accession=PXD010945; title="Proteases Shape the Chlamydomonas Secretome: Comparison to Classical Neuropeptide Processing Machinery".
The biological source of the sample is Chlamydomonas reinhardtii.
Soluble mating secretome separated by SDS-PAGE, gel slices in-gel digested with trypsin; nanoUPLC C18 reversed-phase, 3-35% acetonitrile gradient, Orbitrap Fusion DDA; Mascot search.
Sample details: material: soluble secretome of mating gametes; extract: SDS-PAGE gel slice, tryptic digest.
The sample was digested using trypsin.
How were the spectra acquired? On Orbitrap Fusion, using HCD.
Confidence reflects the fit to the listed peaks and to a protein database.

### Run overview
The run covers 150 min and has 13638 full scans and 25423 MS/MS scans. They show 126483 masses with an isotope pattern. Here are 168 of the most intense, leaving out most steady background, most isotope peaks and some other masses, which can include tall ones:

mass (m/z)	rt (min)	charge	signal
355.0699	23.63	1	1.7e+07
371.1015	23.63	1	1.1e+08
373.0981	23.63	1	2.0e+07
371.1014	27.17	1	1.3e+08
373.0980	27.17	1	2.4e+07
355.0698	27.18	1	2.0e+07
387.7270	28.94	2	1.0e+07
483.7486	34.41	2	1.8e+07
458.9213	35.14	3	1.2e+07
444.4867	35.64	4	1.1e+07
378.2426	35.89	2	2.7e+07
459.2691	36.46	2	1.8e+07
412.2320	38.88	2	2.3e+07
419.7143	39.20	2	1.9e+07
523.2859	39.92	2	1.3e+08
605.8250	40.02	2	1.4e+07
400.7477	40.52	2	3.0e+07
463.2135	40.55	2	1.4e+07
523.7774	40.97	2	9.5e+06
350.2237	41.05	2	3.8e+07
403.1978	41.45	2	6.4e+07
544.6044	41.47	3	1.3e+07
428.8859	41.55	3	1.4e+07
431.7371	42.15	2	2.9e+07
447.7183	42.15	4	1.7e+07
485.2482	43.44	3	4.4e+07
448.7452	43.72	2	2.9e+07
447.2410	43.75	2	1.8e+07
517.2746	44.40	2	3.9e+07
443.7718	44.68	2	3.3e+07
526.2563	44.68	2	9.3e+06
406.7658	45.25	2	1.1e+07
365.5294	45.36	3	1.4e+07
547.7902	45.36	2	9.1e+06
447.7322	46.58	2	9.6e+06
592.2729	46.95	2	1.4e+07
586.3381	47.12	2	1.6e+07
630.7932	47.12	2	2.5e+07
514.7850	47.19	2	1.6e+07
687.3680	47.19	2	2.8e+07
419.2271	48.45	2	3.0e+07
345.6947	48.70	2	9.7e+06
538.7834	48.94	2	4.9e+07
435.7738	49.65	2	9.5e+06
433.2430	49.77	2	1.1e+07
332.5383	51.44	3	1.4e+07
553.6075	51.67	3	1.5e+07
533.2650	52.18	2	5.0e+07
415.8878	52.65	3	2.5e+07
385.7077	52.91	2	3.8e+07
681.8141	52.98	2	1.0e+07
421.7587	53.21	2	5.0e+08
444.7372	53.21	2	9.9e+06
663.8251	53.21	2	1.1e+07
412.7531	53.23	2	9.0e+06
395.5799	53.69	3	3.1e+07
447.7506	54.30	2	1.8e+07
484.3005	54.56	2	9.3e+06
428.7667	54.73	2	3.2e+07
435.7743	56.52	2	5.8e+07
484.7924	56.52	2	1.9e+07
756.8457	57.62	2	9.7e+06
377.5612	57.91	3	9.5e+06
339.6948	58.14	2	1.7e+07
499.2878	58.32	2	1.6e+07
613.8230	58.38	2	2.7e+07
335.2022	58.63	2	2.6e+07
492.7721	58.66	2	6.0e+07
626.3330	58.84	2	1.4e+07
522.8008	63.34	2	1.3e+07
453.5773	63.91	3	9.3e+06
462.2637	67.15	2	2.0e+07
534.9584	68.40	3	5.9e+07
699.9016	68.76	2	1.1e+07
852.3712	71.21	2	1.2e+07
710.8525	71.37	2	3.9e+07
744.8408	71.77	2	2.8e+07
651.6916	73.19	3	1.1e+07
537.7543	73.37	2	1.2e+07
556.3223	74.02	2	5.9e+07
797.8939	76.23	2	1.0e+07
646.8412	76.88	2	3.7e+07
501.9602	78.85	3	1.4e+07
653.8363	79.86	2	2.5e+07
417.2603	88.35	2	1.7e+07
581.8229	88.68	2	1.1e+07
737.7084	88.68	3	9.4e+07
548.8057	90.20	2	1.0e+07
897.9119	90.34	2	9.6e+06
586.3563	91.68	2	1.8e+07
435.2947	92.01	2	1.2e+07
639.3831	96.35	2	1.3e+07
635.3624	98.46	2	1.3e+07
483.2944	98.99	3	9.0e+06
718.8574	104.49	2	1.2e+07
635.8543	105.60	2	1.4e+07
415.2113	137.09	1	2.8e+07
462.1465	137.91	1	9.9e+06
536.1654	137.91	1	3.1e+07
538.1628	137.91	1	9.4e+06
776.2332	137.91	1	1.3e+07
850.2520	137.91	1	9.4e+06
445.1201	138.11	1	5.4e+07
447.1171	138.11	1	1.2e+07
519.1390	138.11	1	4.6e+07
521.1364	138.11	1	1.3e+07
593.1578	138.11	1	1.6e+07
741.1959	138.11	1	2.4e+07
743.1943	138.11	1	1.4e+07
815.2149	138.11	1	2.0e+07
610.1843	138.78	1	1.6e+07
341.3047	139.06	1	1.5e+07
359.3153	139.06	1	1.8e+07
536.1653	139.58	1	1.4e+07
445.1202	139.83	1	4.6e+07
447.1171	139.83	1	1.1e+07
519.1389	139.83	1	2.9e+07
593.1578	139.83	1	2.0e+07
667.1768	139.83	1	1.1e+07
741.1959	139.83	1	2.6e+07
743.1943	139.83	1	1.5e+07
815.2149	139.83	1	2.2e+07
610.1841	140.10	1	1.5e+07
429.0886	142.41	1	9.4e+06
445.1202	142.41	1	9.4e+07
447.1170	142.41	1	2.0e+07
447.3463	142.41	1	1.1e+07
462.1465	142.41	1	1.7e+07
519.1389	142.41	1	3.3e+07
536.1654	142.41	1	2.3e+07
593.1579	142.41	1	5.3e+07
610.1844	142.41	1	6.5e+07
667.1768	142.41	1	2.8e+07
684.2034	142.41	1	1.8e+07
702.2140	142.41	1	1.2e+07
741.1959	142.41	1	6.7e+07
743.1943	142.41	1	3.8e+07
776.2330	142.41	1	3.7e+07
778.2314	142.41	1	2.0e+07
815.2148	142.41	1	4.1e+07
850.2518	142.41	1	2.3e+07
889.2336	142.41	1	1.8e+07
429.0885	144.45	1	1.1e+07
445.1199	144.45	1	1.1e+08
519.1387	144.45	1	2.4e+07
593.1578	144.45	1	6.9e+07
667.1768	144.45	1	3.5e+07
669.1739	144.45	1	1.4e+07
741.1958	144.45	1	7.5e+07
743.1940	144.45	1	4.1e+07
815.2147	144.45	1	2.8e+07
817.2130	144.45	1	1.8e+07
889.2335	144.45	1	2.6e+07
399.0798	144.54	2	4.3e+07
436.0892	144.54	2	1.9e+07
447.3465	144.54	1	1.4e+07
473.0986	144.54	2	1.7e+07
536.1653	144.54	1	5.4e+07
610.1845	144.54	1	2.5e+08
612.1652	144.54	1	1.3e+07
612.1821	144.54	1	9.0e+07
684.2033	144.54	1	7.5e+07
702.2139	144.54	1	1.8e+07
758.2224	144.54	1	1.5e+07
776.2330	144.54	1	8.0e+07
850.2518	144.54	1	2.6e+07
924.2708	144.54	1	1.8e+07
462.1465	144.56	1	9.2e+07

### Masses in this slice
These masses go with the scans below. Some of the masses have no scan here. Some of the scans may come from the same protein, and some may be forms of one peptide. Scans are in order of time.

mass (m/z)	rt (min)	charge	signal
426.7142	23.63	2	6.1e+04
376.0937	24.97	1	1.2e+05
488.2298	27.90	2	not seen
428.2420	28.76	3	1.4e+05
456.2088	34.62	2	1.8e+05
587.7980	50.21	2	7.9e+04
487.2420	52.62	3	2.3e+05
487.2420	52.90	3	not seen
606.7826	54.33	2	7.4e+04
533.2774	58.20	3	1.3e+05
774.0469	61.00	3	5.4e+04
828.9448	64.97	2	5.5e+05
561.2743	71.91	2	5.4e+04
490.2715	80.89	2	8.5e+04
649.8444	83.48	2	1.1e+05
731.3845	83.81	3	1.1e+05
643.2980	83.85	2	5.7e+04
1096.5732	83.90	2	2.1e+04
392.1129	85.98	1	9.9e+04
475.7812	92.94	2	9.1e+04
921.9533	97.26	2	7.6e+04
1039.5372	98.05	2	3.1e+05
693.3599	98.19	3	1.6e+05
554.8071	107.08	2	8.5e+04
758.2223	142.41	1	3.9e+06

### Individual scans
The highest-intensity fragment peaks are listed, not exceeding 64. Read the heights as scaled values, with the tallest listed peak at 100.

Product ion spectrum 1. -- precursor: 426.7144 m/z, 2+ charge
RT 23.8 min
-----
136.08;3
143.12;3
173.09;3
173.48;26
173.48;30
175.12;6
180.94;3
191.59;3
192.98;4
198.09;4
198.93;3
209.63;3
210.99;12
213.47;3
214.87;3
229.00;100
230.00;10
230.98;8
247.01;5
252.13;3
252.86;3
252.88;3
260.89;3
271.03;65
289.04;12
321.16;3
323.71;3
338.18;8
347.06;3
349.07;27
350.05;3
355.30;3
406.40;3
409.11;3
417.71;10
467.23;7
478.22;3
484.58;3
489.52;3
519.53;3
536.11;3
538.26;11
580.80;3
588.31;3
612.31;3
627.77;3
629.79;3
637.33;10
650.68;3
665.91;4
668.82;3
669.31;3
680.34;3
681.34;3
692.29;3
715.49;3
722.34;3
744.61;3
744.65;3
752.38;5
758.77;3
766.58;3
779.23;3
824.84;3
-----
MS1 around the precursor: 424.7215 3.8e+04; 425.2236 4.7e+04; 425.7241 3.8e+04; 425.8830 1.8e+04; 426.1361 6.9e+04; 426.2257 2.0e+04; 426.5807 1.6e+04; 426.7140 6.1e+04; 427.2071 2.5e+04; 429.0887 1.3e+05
Annotated peaks:
m/z 136.08: immonium Y
m/z 175.12: y1
m/z 198.09: b2-H2O
m/z 321.16: y2-NH3
m/z 338.18: y2
m/z 417.71: precursor-H2O^2
m/z 467.23: y3
m/z 538.26: y4
m/z 637.33: y5
Peptide call: QSVAEYR
Conf.: highly likely

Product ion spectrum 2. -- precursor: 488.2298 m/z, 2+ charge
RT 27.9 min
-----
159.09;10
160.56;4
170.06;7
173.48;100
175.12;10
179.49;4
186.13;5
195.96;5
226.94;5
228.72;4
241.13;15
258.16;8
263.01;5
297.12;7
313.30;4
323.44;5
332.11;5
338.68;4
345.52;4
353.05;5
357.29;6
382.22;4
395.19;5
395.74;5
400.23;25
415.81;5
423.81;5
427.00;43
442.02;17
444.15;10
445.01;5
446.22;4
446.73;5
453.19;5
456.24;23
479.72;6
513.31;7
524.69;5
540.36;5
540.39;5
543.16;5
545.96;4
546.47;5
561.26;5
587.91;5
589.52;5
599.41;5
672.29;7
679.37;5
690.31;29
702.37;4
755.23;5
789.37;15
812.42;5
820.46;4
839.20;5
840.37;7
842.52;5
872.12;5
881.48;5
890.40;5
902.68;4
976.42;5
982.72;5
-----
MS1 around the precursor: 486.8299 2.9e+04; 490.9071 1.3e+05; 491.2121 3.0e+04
Annotated peaks:
m/z 159.09: immonium W
m/z 175.12: y1
m/z 258.16: a2
m/z 395.19: y6^2
m/z 479.72: precursor-NH3^2
m/z 561.26: y4
m/z 672.29: b5
m/z 690.31: y5
m/z 789.37: y6
Peptide call: WVEQEER
Conf.: highly likely

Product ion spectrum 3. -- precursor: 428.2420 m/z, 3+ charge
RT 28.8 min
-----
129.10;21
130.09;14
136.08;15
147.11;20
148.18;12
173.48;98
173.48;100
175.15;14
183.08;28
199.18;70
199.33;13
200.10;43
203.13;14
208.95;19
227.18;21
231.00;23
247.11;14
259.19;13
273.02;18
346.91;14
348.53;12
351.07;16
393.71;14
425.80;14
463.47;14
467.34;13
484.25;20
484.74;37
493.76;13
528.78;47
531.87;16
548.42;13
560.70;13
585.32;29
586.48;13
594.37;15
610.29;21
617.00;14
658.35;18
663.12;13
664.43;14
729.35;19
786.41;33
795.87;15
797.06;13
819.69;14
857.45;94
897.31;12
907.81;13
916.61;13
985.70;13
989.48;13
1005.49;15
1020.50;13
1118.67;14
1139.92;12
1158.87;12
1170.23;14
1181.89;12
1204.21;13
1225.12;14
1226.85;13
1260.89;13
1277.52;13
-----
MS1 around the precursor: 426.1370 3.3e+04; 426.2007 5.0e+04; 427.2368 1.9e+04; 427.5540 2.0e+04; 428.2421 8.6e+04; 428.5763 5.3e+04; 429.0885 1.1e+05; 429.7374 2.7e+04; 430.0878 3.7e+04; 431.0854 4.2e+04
Annotated peaks:
m/z 129.10: y1-H2O
m/z 130.09: y1-NH3
m/z 147.11: y1
m/z 199.18: a2
m/z 200.10: int(AGA)
m/z 227.18: b2
m/z 393.71: y7^2
m/z 484.25: y9-H2O^2
m/z 484.74: y9-NH3^2
m/z 528.78: y10^2
m/z 585.32: y11^2
m/z 658.35: y5
m/z 786.41: y7
m/z 857.45: y8
Peptide call: ILAQAGAERPEK
Conf.: almost certain

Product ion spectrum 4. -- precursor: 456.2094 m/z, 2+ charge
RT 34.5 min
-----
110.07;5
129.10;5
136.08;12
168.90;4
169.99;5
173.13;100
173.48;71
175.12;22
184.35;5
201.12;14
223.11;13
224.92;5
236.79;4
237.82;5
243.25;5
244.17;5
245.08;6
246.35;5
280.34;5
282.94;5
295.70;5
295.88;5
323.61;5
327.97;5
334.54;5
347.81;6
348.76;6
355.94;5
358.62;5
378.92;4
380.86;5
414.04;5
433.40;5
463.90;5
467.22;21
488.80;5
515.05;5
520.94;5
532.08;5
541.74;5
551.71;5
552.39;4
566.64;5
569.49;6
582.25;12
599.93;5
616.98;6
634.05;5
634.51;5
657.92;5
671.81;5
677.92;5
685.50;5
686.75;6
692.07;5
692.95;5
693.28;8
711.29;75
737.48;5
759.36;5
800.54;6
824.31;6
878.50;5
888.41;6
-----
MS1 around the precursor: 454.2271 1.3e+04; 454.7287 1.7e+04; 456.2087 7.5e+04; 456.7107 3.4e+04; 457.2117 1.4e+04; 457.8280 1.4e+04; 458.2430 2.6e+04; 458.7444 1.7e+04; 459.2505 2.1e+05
Annotated peaks:
m/z 136.08: immonium Y
m/z 173.13: a2
m/z 175.12: y1
m/z 201.12: b2
m/z 245.08: int(ED)
m/z 467.22: y3
m/z 582.25: y4
m/z 693.28: y5-H2O
m/z 711.29: y5
Peptide call: SIEDYER
Conf.: highly likely

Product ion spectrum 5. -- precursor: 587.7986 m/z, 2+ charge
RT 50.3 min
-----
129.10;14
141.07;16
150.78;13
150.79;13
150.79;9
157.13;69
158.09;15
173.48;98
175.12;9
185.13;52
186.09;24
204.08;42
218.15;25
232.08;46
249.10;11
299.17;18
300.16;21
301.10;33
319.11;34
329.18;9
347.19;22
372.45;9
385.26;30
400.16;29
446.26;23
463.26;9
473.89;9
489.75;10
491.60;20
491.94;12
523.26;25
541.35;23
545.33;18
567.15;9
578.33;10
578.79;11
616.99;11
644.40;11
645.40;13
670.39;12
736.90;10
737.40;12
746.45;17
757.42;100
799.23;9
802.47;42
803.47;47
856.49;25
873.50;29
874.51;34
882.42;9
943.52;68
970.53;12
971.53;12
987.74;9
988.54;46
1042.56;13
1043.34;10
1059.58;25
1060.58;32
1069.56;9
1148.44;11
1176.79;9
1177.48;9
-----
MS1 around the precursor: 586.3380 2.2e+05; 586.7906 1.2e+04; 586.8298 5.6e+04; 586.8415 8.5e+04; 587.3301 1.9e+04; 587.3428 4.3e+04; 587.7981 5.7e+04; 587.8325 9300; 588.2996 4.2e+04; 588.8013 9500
Annotated peaks:
m/z 158.09: y1-NH3
m/z 175.12: y1
m/z 204.08: a2
m/z 232.08: b2
m/z 301.10: b3-H2O
m/z 319.11: b3
m/z 385.26: y3
m/z 400.16: b4-H2O
m/z 463.26: y9-H2O^2
m/z 541.35: y5
m/z 578.79: precursor-H2O^2
m/z 670.39: y6
m/z 757.42: y7
m/z 856.49: y8
m/z 943.52: y9
Peptide call: C[Carbamidomethyl]ASVSEGVPLR
Conf.: almost certain
Probably co-isolated: IANAGTVVVEAK [z=2] - b2 185.13, y2 218.15, b3 299.17, y3 347.19, y4 446.26, y5 545.33, y6 644.40, y8 802.47, y9 873.50

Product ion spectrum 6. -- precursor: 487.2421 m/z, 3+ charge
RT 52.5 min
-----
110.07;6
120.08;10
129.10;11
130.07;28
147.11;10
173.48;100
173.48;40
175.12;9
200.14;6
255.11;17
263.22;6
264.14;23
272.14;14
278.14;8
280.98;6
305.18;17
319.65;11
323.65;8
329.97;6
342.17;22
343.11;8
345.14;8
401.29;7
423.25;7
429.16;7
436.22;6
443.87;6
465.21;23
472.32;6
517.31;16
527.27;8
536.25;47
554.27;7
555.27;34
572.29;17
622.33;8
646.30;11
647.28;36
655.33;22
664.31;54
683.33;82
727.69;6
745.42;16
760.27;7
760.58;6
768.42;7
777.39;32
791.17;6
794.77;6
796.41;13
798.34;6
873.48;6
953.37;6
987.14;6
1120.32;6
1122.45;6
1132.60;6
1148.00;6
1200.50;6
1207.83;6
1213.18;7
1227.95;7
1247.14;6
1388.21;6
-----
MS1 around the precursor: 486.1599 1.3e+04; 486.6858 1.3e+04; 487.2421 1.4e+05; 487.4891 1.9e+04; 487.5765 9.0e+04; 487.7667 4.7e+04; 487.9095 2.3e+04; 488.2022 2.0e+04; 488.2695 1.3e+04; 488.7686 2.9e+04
Annotated peaks:
m/z 129.10: y1-H2O
m/z 147.11: y1
m/z 200.14: y2-H2O
m/z 255.11: b2-NH3
m/z 272.14: b2
m/z 278.14: b4^2
m/z 305.18: y3
m/z 323.65: y6-H2O^2
m/z 342.17: b5^2
m/z 465.21: y4
m/z 527.27: a4
m/z 536.25: y5
m/z 555.27: b4
m/z 646.30: y6-H2O
m/z 647.28: y6-NH3
m/z 655.33: a5
m/z 664.31: y6
m/z 683.33: b5
m/z 768.42: a6
m/z 777.39: y7
m/z 796.41: b6
Peptide call: DRPWQIQAC[Carbamidomethyl]SAK
Conf.: almost certain
Probably co-isolated: TGADILASAR [z=2] - y1 175.12, b4 345.14, y5 517.31, y7 745.42, y9 873.48

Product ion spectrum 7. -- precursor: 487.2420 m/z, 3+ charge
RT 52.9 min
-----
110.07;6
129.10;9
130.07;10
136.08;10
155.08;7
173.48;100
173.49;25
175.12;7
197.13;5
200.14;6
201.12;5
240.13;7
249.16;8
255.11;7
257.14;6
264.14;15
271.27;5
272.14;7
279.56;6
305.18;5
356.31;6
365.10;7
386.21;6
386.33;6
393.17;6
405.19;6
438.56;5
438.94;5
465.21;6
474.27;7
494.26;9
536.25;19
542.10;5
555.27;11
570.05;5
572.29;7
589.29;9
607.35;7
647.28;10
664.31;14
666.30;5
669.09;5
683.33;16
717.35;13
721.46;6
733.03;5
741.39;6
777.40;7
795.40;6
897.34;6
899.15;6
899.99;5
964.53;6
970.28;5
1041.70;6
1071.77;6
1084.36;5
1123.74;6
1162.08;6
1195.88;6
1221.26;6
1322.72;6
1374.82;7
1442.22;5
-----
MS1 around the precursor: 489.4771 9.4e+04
Same precursor as scan 6 and at about the same time. Shared peaks include scan 6's b2, b4, b5, y3, y4, y5, y6 and y7.
Annotated peaks:
m/z 129.10: y1-H2O
m/z 200.14: y2-H2O
m/z 201.12: y2-NH3
m/z 255.11: b2-NH3
m/z 272.14: b2
m/z 305.18: y3
m/z 465.21: y4
m/z 536.25: y5
m/z 555.27: b4
m/z 647.28: y6-NH3
m/z 664.31: y6
m/z 666.30: b5-NH3
m/z 683.33: b5
m/z 777.40: y7
Peptide call: DRPWQIQAC[Carbamidomethyl]SAK
Conf.: almost certain

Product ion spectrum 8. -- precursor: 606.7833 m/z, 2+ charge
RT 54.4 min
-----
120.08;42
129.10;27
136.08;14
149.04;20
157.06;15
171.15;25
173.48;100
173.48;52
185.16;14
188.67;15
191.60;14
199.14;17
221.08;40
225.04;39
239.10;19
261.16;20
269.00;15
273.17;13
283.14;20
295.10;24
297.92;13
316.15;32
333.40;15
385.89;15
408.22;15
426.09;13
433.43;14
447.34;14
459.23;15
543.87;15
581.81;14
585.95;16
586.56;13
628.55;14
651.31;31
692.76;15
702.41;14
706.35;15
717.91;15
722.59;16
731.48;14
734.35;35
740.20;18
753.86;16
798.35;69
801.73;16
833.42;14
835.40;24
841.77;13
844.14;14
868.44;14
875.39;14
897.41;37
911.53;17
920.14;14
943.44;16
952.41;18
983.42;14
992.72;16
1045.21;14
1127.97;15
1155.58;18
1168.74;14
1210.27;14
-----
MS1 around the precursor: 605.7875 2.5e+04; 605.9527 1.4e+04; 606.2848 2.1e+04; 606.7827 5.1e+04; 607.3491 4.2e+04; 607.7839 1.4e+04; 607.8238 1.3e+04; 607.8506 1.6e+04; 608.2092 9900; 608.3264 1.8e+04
Annotated peaks:
m/z 120.08: immonium F
m/z 129.10: y1-H2O
m/z 261.16: y2
m/z 316.15: b3
m/z 408.22: y3
m/z 651.31: y5
m/z 734.35: y6-CH4SO
m/z 798.35: y6
m/z 833.42: y7-CH4SO
m/z 897.41: y7
m/z 952.41: b8
Peptide call: SDLVM[Oxidation]NEFNK
Conf.: almost certain

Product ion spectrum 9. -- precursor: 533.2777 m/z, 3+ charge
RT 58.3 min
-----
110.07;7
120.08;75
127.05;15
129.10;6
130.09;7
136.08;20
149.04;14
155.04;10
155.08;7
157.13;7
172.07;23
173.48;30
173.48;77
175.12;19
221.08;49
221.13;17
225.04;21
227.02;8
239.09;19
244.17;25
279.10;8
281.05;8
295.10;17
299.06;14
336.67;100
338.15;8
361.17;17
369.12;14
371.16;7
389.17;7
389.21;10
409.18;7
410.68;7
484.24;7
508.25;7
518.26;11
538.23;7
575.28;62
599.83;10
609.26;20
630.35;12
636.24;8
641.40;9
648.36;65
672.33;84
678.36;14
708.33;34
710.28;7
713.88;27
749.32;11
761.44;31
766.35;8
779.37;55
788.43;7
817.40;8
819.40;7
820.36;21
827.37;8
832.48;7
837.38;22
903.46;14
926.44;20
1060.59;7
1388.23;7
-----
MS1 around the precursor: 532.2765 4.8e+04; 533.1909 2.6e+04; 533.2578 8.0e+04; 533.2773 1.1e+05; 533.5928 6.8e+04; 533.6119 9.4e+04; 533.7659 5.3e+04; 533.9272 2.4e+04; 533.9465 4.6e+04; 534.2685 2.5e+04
Annotated peaks:
m/z 110.07: immonium H
m/z 129.10: y1-H2O
m/z 130.09: y1-NH3
m/z 155.04: b2-NH3
m/z 172.07: b2
m/z 389.17: int(GTET)
m/z 410.68: b9-NH3^2
m/z 630.35: y6-H2O
m/z 636.24: b7-NH3
m/z 648.36: y6
m/z 678.36: y13^2
m/z 713.88: y14^2
m/z 749.32: b8-NH3
m/z 761.44: y7
m/z 766.35: b8
m/z 820.36: b9-NH3
m/z 832.48: y8
m/z 837.38: b9
m/z 1060.59: y10
Peptide call: GNAGTHDLALGTETIK
Conf.: highly likely
Probably co-isolated: AEAHEAVAFPGEVDR [z=3] - y1 175.12, y3 389.21, b4 409.18, y4 518.26, b5 538.23, y5 575.28, b6 609.26, y6 672.33, b7 708.33, b8 779.37, y7 819.40, b9 926.44

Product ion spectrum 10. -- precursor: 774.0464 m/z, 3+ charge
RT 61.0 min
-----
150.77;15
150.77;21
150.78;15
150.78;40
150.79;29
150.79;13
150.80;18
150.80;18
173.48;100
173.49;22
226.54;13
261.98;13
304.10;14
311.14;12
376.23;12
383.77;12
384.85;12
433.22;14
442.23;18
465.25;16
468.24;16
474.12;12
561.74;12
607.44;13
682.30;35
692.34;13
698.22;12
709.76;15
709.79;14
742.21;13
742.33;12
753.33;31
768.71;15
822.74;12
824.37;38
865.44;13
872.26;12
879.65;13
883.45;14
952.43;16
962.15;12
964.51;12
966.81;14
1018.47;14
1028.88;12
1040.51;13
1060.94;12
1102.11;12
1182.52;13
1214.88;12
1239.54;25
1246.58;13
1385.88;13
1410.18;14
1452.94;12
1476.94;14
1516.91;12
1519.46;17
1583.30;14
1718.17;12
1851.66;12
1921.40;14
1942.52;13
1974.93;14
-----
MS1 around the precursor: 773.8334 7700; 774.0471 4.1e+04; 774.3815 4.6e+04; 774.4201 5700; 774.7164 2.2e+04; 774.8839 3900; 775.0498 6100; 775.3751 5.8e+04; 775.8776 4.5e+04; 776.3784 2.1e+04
Annotated peaks:
m/z 433.22: b9-H2O^2
m/z 442.23: b9^2
m/z 465.25: y5
m/z 468.24: b4-H2O
m/z 682.30: y7
m/z 753.33: y8
m/z 824.37: y9
m/z 865.44: b9-H2O
m/z 883.45: b9
m/z 952.43: y10
m/z 964.51: b10-H2O
m/z 1182.52: y12
m/z 1239.54: y13
Peptide call: EVKEPATGAVVGTEQAAGC[Carbamidomethyl]GGFGK
Conf.: highly likely

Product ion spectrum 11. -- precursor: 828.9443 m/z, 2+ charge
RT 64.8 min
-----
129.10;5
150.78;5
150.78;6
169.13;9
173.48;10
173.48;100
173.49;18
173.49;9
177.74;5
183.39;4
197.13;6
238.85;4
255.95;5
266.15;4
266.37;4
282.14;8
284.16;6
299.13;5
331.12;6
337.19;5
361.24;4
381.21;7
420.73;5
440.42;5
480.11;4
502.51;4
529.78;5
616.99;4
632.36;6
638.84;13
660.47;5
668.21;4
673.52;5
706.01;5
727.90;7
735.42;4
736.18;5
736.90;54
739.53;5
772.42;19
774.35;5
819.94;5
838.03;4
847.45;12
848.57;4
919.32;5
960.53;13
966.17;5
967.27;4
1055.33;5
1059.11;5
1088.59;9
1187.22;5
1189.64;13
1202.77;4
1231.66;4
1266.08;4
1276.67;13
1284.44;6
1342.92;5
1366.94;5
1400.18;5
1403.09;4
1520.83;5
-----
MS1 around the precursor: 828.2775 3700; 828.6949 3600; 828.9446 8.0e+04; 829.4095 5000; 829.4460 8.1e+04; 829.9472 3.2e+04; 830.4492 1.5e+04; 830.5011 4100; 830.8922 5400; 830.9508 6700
Annotated peaks: nothing assigned
Peptide call: no reliable match

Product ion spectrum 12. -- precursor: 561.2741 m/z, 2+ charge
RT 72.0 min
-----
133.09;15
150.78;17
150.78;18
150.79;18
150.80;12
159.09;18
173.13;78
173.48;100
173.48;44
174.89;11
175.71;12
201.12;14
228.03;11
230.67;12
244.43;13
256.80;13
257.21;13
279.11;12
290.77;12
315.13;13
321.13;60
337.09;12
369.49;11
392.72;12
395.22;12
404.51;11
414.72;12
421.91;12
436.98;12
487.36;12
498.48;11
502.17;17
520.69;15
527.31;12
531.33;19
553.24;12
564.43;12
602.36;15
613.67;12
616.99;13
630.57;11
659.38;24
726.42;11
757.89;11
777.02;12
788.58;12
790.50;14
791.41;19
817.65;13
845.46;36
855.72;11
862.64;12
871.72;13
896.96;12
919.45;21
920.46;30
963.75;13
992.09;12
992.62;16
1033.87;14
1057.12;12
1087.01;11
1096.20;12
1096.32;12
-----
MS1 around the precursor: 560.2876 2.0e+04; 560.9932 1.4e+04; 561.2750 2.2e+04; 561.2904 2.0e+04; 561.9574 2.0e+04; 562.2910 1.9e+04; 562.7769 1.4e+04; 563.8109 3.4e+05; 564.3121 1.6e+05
Annotated peaks:
m/z 159.09: immonium W
m/z 414.72: y8-NH3^2
m/z 502.17: b4-H2O
m/z 531.33: y5
m/z 602.36: y6
m/z 659.38: y7
m/z 845.46: y8
Peptide call: EM[Oxidation]WGASVLGR
Conf.: highly likely

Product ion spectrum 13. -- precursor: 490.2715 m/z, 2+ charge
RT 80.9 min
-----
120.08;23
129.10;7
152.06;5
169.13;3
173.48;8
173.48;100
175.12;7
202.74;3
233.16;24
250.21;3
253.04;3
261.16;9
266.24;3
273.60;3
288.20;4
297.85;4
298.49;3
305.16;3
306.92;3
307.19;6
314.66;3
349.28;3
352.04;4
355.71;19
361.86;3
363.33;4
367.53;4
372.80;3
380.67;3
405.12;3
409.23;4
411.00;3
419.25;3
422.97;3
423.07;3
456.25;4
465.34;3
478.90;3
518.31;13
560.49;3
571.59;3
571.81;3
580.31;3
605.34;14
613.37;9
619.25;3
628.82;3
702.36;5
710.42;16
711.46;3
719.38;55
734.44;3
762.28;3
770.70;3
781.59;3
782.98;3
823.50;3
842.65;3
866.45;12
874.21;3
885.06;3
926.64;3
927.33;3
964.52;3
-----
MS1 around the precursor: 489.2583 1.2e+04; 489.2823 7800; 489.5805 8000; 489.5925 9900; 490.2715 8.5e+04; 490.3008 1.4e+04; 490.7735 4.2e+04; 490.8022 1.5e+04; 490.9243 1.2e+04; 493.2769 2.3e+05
Annotated peaks:
m/z 120.08: immonium F
m/z 175.12: y1
m/z 233.16: a2
m/z 261.16: b2
m/z 305.16: y2-NH3
m/z 518.31: y4
m/z 605.34: y5
m/z 702.36: y6-NH3
m/z 719.38: y6
m/z 866.45: y7
Peptide call: LFNSPVFR
Conf.: almost certain

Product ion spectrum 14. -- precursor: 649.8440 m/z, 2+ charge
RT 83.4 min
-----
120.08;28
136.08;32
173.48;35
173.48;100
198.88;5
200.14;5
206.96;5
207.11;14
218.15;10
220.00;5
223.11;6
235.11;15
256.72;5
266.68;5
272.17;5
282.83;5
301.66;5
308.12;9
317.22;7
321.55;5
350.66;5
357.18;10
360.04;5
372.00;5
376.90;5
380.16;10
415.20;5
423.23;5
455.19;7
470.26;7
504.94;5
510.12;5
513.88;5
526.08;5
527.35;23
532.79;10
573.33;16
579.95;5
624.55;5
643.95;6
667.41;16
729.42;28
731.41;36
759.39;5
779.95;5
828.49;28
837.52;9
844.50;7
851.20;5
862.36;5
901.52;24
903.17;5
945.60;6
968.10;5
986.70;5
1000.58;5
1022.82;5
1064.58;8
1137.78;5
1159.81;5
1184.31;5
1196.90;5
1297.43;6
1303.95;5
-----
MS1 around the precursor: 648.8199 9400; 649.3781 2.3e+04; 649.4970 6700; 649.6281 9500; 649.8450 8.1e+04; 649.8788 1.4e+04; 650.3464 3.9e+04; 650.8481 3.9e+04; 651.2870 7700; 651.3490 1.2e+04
Annotated peaks:
m/z 120.08: immonium F
m/z 136.08: immonium Y
m/z 200.14: y2-H2O
m/z 207.11: a2
m/z 218.15: y2
m/z 235.11: b2
m/z 308.12: int(SYG)
m/z 317.22: y3
m/z 380.16: b3-H2O
m/z 415.20: int(LGM[Oxidation]P)
m/z 455.19: b4
m/z 527.35: y5
m/z 532.79: y10^2
m/z 667.41: y7-CH4SO
m/z 731.41: y7
m/z 837.52: y9-CH4SO
m/z 844.50: y8
m/z 901.52: y9
m/z 1000.58: y10-CH4SO
m/z 1064.58: y10
Peptide call: FSYGLGM[Oxidation]PLVAK
Conf.: almost certain

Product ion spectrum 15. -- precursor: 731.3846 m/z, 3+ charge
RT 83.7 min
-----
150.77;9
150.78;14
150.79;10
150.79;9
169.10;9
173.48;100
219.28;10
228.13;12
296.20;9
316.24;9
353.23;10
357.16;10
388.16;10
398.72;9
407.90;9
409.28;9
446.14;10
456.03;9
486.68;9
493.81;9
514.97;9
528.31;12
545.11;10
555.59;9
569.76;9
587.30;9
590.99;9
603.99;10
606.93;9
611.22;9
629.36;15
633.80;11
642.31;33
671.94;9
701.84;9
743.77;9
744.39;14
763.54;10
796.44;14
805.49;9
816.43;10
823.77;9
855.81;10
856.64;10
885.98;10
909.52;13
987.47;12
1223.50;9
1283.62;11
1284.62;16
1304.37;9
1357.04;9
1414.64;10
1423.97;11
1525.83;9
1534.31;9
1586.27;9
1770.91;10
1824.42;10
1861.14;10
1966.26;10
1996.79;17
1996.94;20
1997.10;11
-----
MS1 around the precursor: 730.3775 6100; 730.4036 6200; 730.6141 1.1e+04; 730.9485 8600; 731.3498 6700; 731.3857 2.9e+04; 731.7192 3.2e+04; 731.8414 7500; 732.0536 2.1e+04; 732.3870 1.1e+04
Annotated peaks:
m/z 228.13: b2
m/z 296.20: int(PVV)
m/z 357.16: int(C[Carbamidomethyl]PV)
m/z 388.16: b3
m/z 409.28: int(PVVL)
m/z 528.31: y5
m/z 629.36: y6
m/z 633.80: y13-NH3^2
m/z 642.31: y13^2
m/z 744.39: y7
m/z 796.44: b7
m/z 909.52: b8
m/z 987.47: y10
m/z 1283.62: y13
m/z 1284.62: y13 M+1
Peptide call: VQC[Carbamidomethyl]PVVLLPAQGDADTGPVQK
Conf.: highly likely

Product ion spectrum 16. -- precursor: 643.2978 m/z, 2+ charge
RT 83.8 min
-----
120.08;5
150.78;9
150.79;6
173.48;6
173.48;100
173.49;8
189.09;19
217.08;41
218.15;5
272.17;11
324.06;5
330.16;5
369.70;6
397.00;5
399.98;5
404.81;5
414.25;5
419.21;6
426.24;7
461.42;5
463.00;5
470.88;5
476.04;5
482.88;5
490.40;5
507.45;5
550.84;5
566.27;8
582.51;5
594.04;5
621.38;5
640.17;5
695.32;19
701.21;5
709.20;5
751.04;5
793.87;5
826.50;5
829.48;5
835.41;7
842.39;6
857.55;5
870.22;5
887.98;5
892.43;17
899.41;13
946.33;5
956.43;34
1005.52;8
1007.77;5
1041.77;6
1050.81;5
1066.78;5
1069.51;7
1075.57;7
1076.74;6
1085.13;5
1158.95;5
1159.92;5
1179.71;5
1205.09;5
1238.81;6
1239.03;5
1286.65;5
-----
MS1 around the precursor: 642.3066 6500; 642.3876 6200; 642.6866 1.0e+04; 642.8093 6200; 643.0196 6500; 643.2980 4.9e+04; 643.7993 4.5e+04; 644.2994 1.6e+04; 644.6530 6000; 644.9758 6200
Annotated peaks:
m/z 120.08: immonium F
m/z 189.09: a2
m/z 217.08: b2
m/z 272.17: y2
m/z 330.16: b3
m/z 419.21: y3
m/z 566.27: y4
m/z 695.32: y5
m/z 835.41: y7-CH4SO
m/z 842.39: y6
m/z 892.43: y8-CH4SO
m/z 899.41: y7
m/z 956.43: y8
m/z 1005.52: y9-CH4SO
m/z 1069.51: y9
Peptide call: SELGGFEFM[Oxidation]PR
Conf.: almost certain

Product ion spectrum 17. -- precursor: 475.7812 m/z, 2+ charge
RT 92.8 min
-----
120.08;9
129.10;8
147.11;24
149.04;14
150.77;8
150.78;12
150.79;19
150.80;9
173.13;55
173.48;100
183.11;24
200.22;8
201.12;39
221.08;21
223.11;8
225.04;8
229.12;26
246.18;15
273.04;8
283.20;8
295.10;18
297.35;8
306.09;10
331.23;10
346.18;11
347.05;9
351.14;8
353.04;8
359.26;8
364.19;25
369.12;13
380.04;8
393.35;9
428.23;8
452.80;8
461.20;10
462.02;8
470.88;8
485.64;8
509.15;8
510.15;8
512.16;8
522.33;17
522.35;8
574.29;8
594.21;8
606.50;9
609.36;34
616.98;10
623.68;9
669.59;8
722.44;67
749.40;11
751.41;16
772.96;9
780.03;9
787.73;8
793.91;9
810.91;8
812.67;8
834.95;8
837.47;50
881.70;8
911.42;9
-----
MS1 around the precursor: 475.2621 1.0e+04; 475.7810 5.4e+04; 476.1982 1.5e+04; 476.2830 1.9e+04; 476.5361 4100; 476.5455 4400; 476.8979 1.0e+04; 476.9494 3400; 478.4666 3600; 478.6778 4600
Annotated peaks:
m/z 129.10: y1-H2O
m/z 147.11: y1
m/z 201.12: a2
m/z 229.12: b2
m/z 246.18: y2
m/z 346.18: int(LSY-H2O)
m/z 359.26: y3
m/z 364.19: int(LSY)
m/z 522.33: y4
m/z 574.29: b5-H2O
m/z 609.36: y5
m/z 722.44: y6
m/z 837.47: y7
Peptide call: LDLSYLVK
Conf.: almost certain

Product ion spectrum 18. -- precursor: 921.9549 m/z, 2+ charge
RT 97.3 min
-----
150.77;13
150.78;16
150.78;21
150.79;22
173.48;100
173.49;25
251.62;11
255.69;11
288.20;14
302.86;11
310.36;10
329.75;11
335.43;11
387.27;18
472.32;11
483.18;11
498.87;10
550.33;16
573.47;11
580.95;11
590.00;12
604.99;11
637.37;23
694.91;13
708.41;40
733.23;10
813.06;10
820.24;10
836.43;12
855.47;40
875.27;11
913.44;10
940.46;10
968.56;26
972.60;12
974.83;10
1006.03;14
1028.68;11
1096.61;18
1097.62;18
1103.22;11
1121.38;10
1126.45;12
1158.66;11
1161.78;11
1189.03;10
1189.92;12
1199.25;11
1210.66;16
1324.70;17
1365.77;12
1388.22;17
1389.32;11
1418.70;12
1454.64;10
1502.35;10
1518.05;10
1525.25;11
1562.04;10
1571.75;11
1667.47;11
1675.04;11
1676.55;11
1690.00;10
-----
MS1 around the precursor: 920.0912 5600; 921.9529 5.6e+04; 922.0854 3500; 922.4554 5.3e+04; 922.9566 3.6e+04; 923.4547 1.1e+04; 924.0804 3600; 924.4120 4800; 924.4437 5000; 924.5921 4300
Annotated peaks:
m/z 288.20: y2
m/z 387.27: y3
m/z 550.33: y4
m/z 637.37: y5
m/z 708.41: y6
m/z 855.47: y7
m/z 913.44: precursor-NH3^2
m/z 968.56: y8
m/z 1096.61: y9
m/z 1097.62: y9 M+1
m/z 1210.66: y10
m/z 1324.70: y11
Peptide call: SDQSTNNQLFASYVLR
Conf.: almost certain

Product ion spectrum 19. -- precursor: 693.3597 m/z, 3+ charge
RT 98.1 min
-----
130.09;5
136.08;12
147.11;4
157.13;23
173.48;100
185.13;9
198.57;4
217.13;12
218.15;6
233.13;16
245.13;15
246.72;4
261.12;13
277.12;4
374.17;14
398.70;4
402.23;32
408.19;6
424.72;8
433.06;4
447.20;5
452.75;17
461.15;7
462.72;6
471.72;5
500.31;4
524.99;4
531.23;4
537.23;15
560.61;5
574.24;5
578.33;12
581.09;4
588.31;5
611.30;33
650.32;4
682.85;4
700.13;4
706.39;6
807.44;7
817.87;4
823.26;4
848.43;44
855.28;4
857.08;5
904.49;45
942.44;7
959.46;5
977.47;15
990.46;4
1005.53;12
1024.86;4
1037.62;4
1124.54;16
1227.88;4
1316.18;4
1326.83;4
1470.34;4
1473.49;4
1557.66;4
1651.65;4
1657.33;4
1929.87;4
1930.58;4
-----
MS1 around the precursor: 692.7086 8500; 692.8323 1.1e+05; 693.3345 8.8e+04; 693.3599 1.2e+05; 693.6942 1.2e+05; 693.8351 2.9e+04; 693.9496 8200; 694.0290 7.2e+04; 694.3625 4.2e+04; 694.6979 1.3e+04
Annotated peaks:
m/z 130.09: y1-NH3
m/z 147.11: y1
m/z 157.13: a2
m/z 185.13: b2
m/z 452.75: y8^2
m/z 461.15: int(SEED)
m/z 578.33: y5
m/z 706.39: y6
m/z 807.44: y7
m/z 904.49: y8
m/z 942.44: b9-H2O
m/z 1005.53: y9
Peptide call: ALSEEDITTITPTQGFNIK
Conf.: highly likely
Probably co-isolated: YPFEPYWPSAK [z=2] - y2 218.15, b2 261.12, y4 402.23, b3 408.19, b4 537.23, y5 588.31, y7 848.43, y8 977.47, y9 1124.54

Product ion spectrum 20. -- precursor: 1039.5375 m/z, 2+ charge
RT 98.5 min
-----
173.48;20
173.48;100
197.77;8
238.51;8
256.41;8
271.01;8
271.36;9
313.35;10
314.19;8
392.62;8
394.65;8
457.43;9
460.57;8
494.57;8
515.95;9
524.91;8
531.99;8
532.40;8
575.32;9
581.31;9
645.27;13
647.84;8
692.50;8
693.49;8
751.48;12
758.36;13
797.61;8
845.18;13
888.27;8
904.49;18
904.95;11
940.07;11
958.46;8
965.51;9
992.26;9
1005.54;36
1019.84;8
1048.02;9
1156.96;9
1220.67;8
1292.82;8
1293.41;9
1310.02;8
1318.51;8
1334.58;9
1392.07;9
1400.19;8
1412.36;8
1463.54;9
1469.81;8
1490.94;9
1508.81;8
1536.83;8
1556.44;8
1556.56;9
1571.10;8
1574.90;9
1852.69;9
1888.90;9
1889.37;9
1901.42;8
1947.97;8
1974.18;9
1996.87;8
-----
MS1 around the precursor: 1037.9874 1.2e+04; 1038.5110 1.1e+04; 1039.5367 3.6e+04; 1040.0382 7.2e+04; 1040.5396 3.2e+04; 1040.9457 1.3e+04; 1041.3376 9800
Annotated peaks:
m/z 645.27: b6
m/z 758.36: b7
m/z 904.49: y8
m/z 1005.54: y9
Peptide call: ALSEEDITTITPTQGFNIK
Conf.: about even

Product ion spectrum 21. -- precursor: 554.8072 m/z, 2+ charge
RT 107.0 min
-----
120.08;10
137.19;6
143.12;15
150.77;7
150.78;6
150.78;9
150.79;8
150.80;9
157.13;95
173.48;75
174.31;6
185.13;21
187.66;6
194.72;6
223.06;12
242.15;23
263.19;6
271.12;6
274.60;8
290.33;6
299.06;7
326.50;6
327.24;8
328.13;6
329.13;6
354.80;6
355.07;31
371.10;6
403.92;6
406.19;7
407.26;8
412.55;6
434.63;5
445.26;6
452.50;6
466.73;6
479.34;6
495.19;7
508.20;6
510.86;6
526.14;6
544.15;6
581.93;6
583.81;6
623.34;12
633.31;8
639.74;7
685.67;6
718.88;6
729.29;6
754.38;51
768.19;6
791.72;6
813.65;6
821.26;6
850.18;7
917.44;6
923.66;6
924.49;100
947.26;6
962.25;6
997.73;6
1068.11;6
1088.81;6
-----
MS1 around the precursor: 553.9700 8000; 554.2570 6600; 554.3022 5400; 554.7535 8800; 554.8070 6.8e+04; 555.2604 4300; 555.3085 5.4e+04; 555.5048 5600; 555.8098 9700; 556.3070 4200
Annotated peaks:
m/z 120.08: immonium F
m/z 157.13: a2
m/z 185.13: b2
m/z 242.15: b3
m/z 407.26: y3
m/z 495.19: int(MTDF)
m/z 623.34: y5
m/z 754.38: y6
m/z 924.49: y8
Peptide call: AIGIMTDFLK
Conf.: almost certain

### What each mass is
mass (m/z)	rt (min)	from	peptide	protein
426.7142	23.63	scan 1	QSVAEYR	Uncharacterized protein (A0A2K3E4X3)
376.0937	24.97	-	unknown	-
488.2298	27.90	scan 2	WVEQEER	Uncharacterized protein (A0A2K3E4X3)
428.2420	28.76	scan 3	ILAQAGAERPEK	tab2
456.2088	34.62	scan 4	SIEDYER	hppd1
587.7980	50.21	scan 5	C[Carbamidomethyl]ASVSEGVPLR	hppd1
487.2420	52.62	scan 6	DRPWQIQAC[Carbamidomethyl]SAK	ARL3
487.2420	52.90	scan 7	DRPWQIQAC[Carbamidomethyl]SAK	ARL3
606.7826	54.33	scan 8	SDLVM[Oxidation]NEFNK	Uncharacterized protein (A0A2K3E4X3)
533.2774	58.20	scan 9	GNAGTHDLALGTETIK	Uncharacterized protein (A0A2K3D6U6)
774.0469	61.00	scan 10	EVKEPATGAVVGTEQAAGC[Carbamidomethyl]GGFGK	hppd1
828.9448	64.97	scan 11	unknown	-
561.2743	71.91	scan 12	EM[Oxidation]WGASVLGR	Uncharacterized protein (A0A2K3E4X3)
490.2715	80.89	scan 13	LFNSPVFR	Uncharacterized protein (A0A2K3E4X3)
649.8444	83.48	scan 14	FSYGLGM[Oxidation]PLVAK	hppd1
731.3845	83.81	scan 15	VQC[Carbamidomethyl]PVVLLPAQGDADTGPVQK	Dienelactone hydrolase domain-containing protein (A0A2K3CV50)
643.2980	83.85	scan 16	SELGGFEFM[Oxidation]PR	hppd1
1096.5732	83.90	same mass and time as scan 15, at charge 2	VQC[Carbamidomethyl]PVVLLPAQGDADTGPVQK	Dienelactone hydrolase domain-containing protein (A0A2K3CV50)
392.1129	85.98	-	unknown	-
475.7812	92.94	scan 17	LDLSYLVK	Uncharacterized protein (A0A2K3E4X3)
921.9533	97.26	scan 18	SDQSTNNQLFASYVLR	hppd1
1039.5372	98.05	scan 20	ALSEEDITTITPTQGFNIK (uncertain)	ARL3, if the peptide is right
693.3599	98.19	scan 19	ALSEEDITTITPTQGFNIK	ARL3
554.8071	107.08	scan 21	AIGIMTDFLK	Dienelactone hydrolase domain-containing protein (A0A2K3CV50)
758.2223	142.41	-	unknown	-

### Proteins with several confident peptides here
- Scans 1, 2, 8, 12, 13 and 17: 6 peptides of Uncharacterized protein (CHLRE_01g004000v5, A0A2K3E4X3). These scans cover residues 5-22, 101-107, 109-115 and 132-149 of its 205 residues.
- Scans 4, 5, 10, 14, 16 and 18: 6 peptides of 4-hydroxyphenylpyruvate dioxygenase (hppd1, C0M659). These scans cover residues 55-82, 98-108, 313-323, 390-413 and 422-428 of its 432 residues.
- Scans 6, 7 and 19: 2 peptides of ADP-ribosylation factor-like protein 3 (ARL3, A8ISN6). These scans cover residues 35-53 and 149-160 of its 177 residues. Scan 20 may belong here too.
- Scans 15 and 21: 2 peptides of Dienelactone hydrolase domain-containing protein (CHLRE_16g679800v5, A0A2K3CV50). These scans cover residues 169-189 and 231-240 of its 246 residues.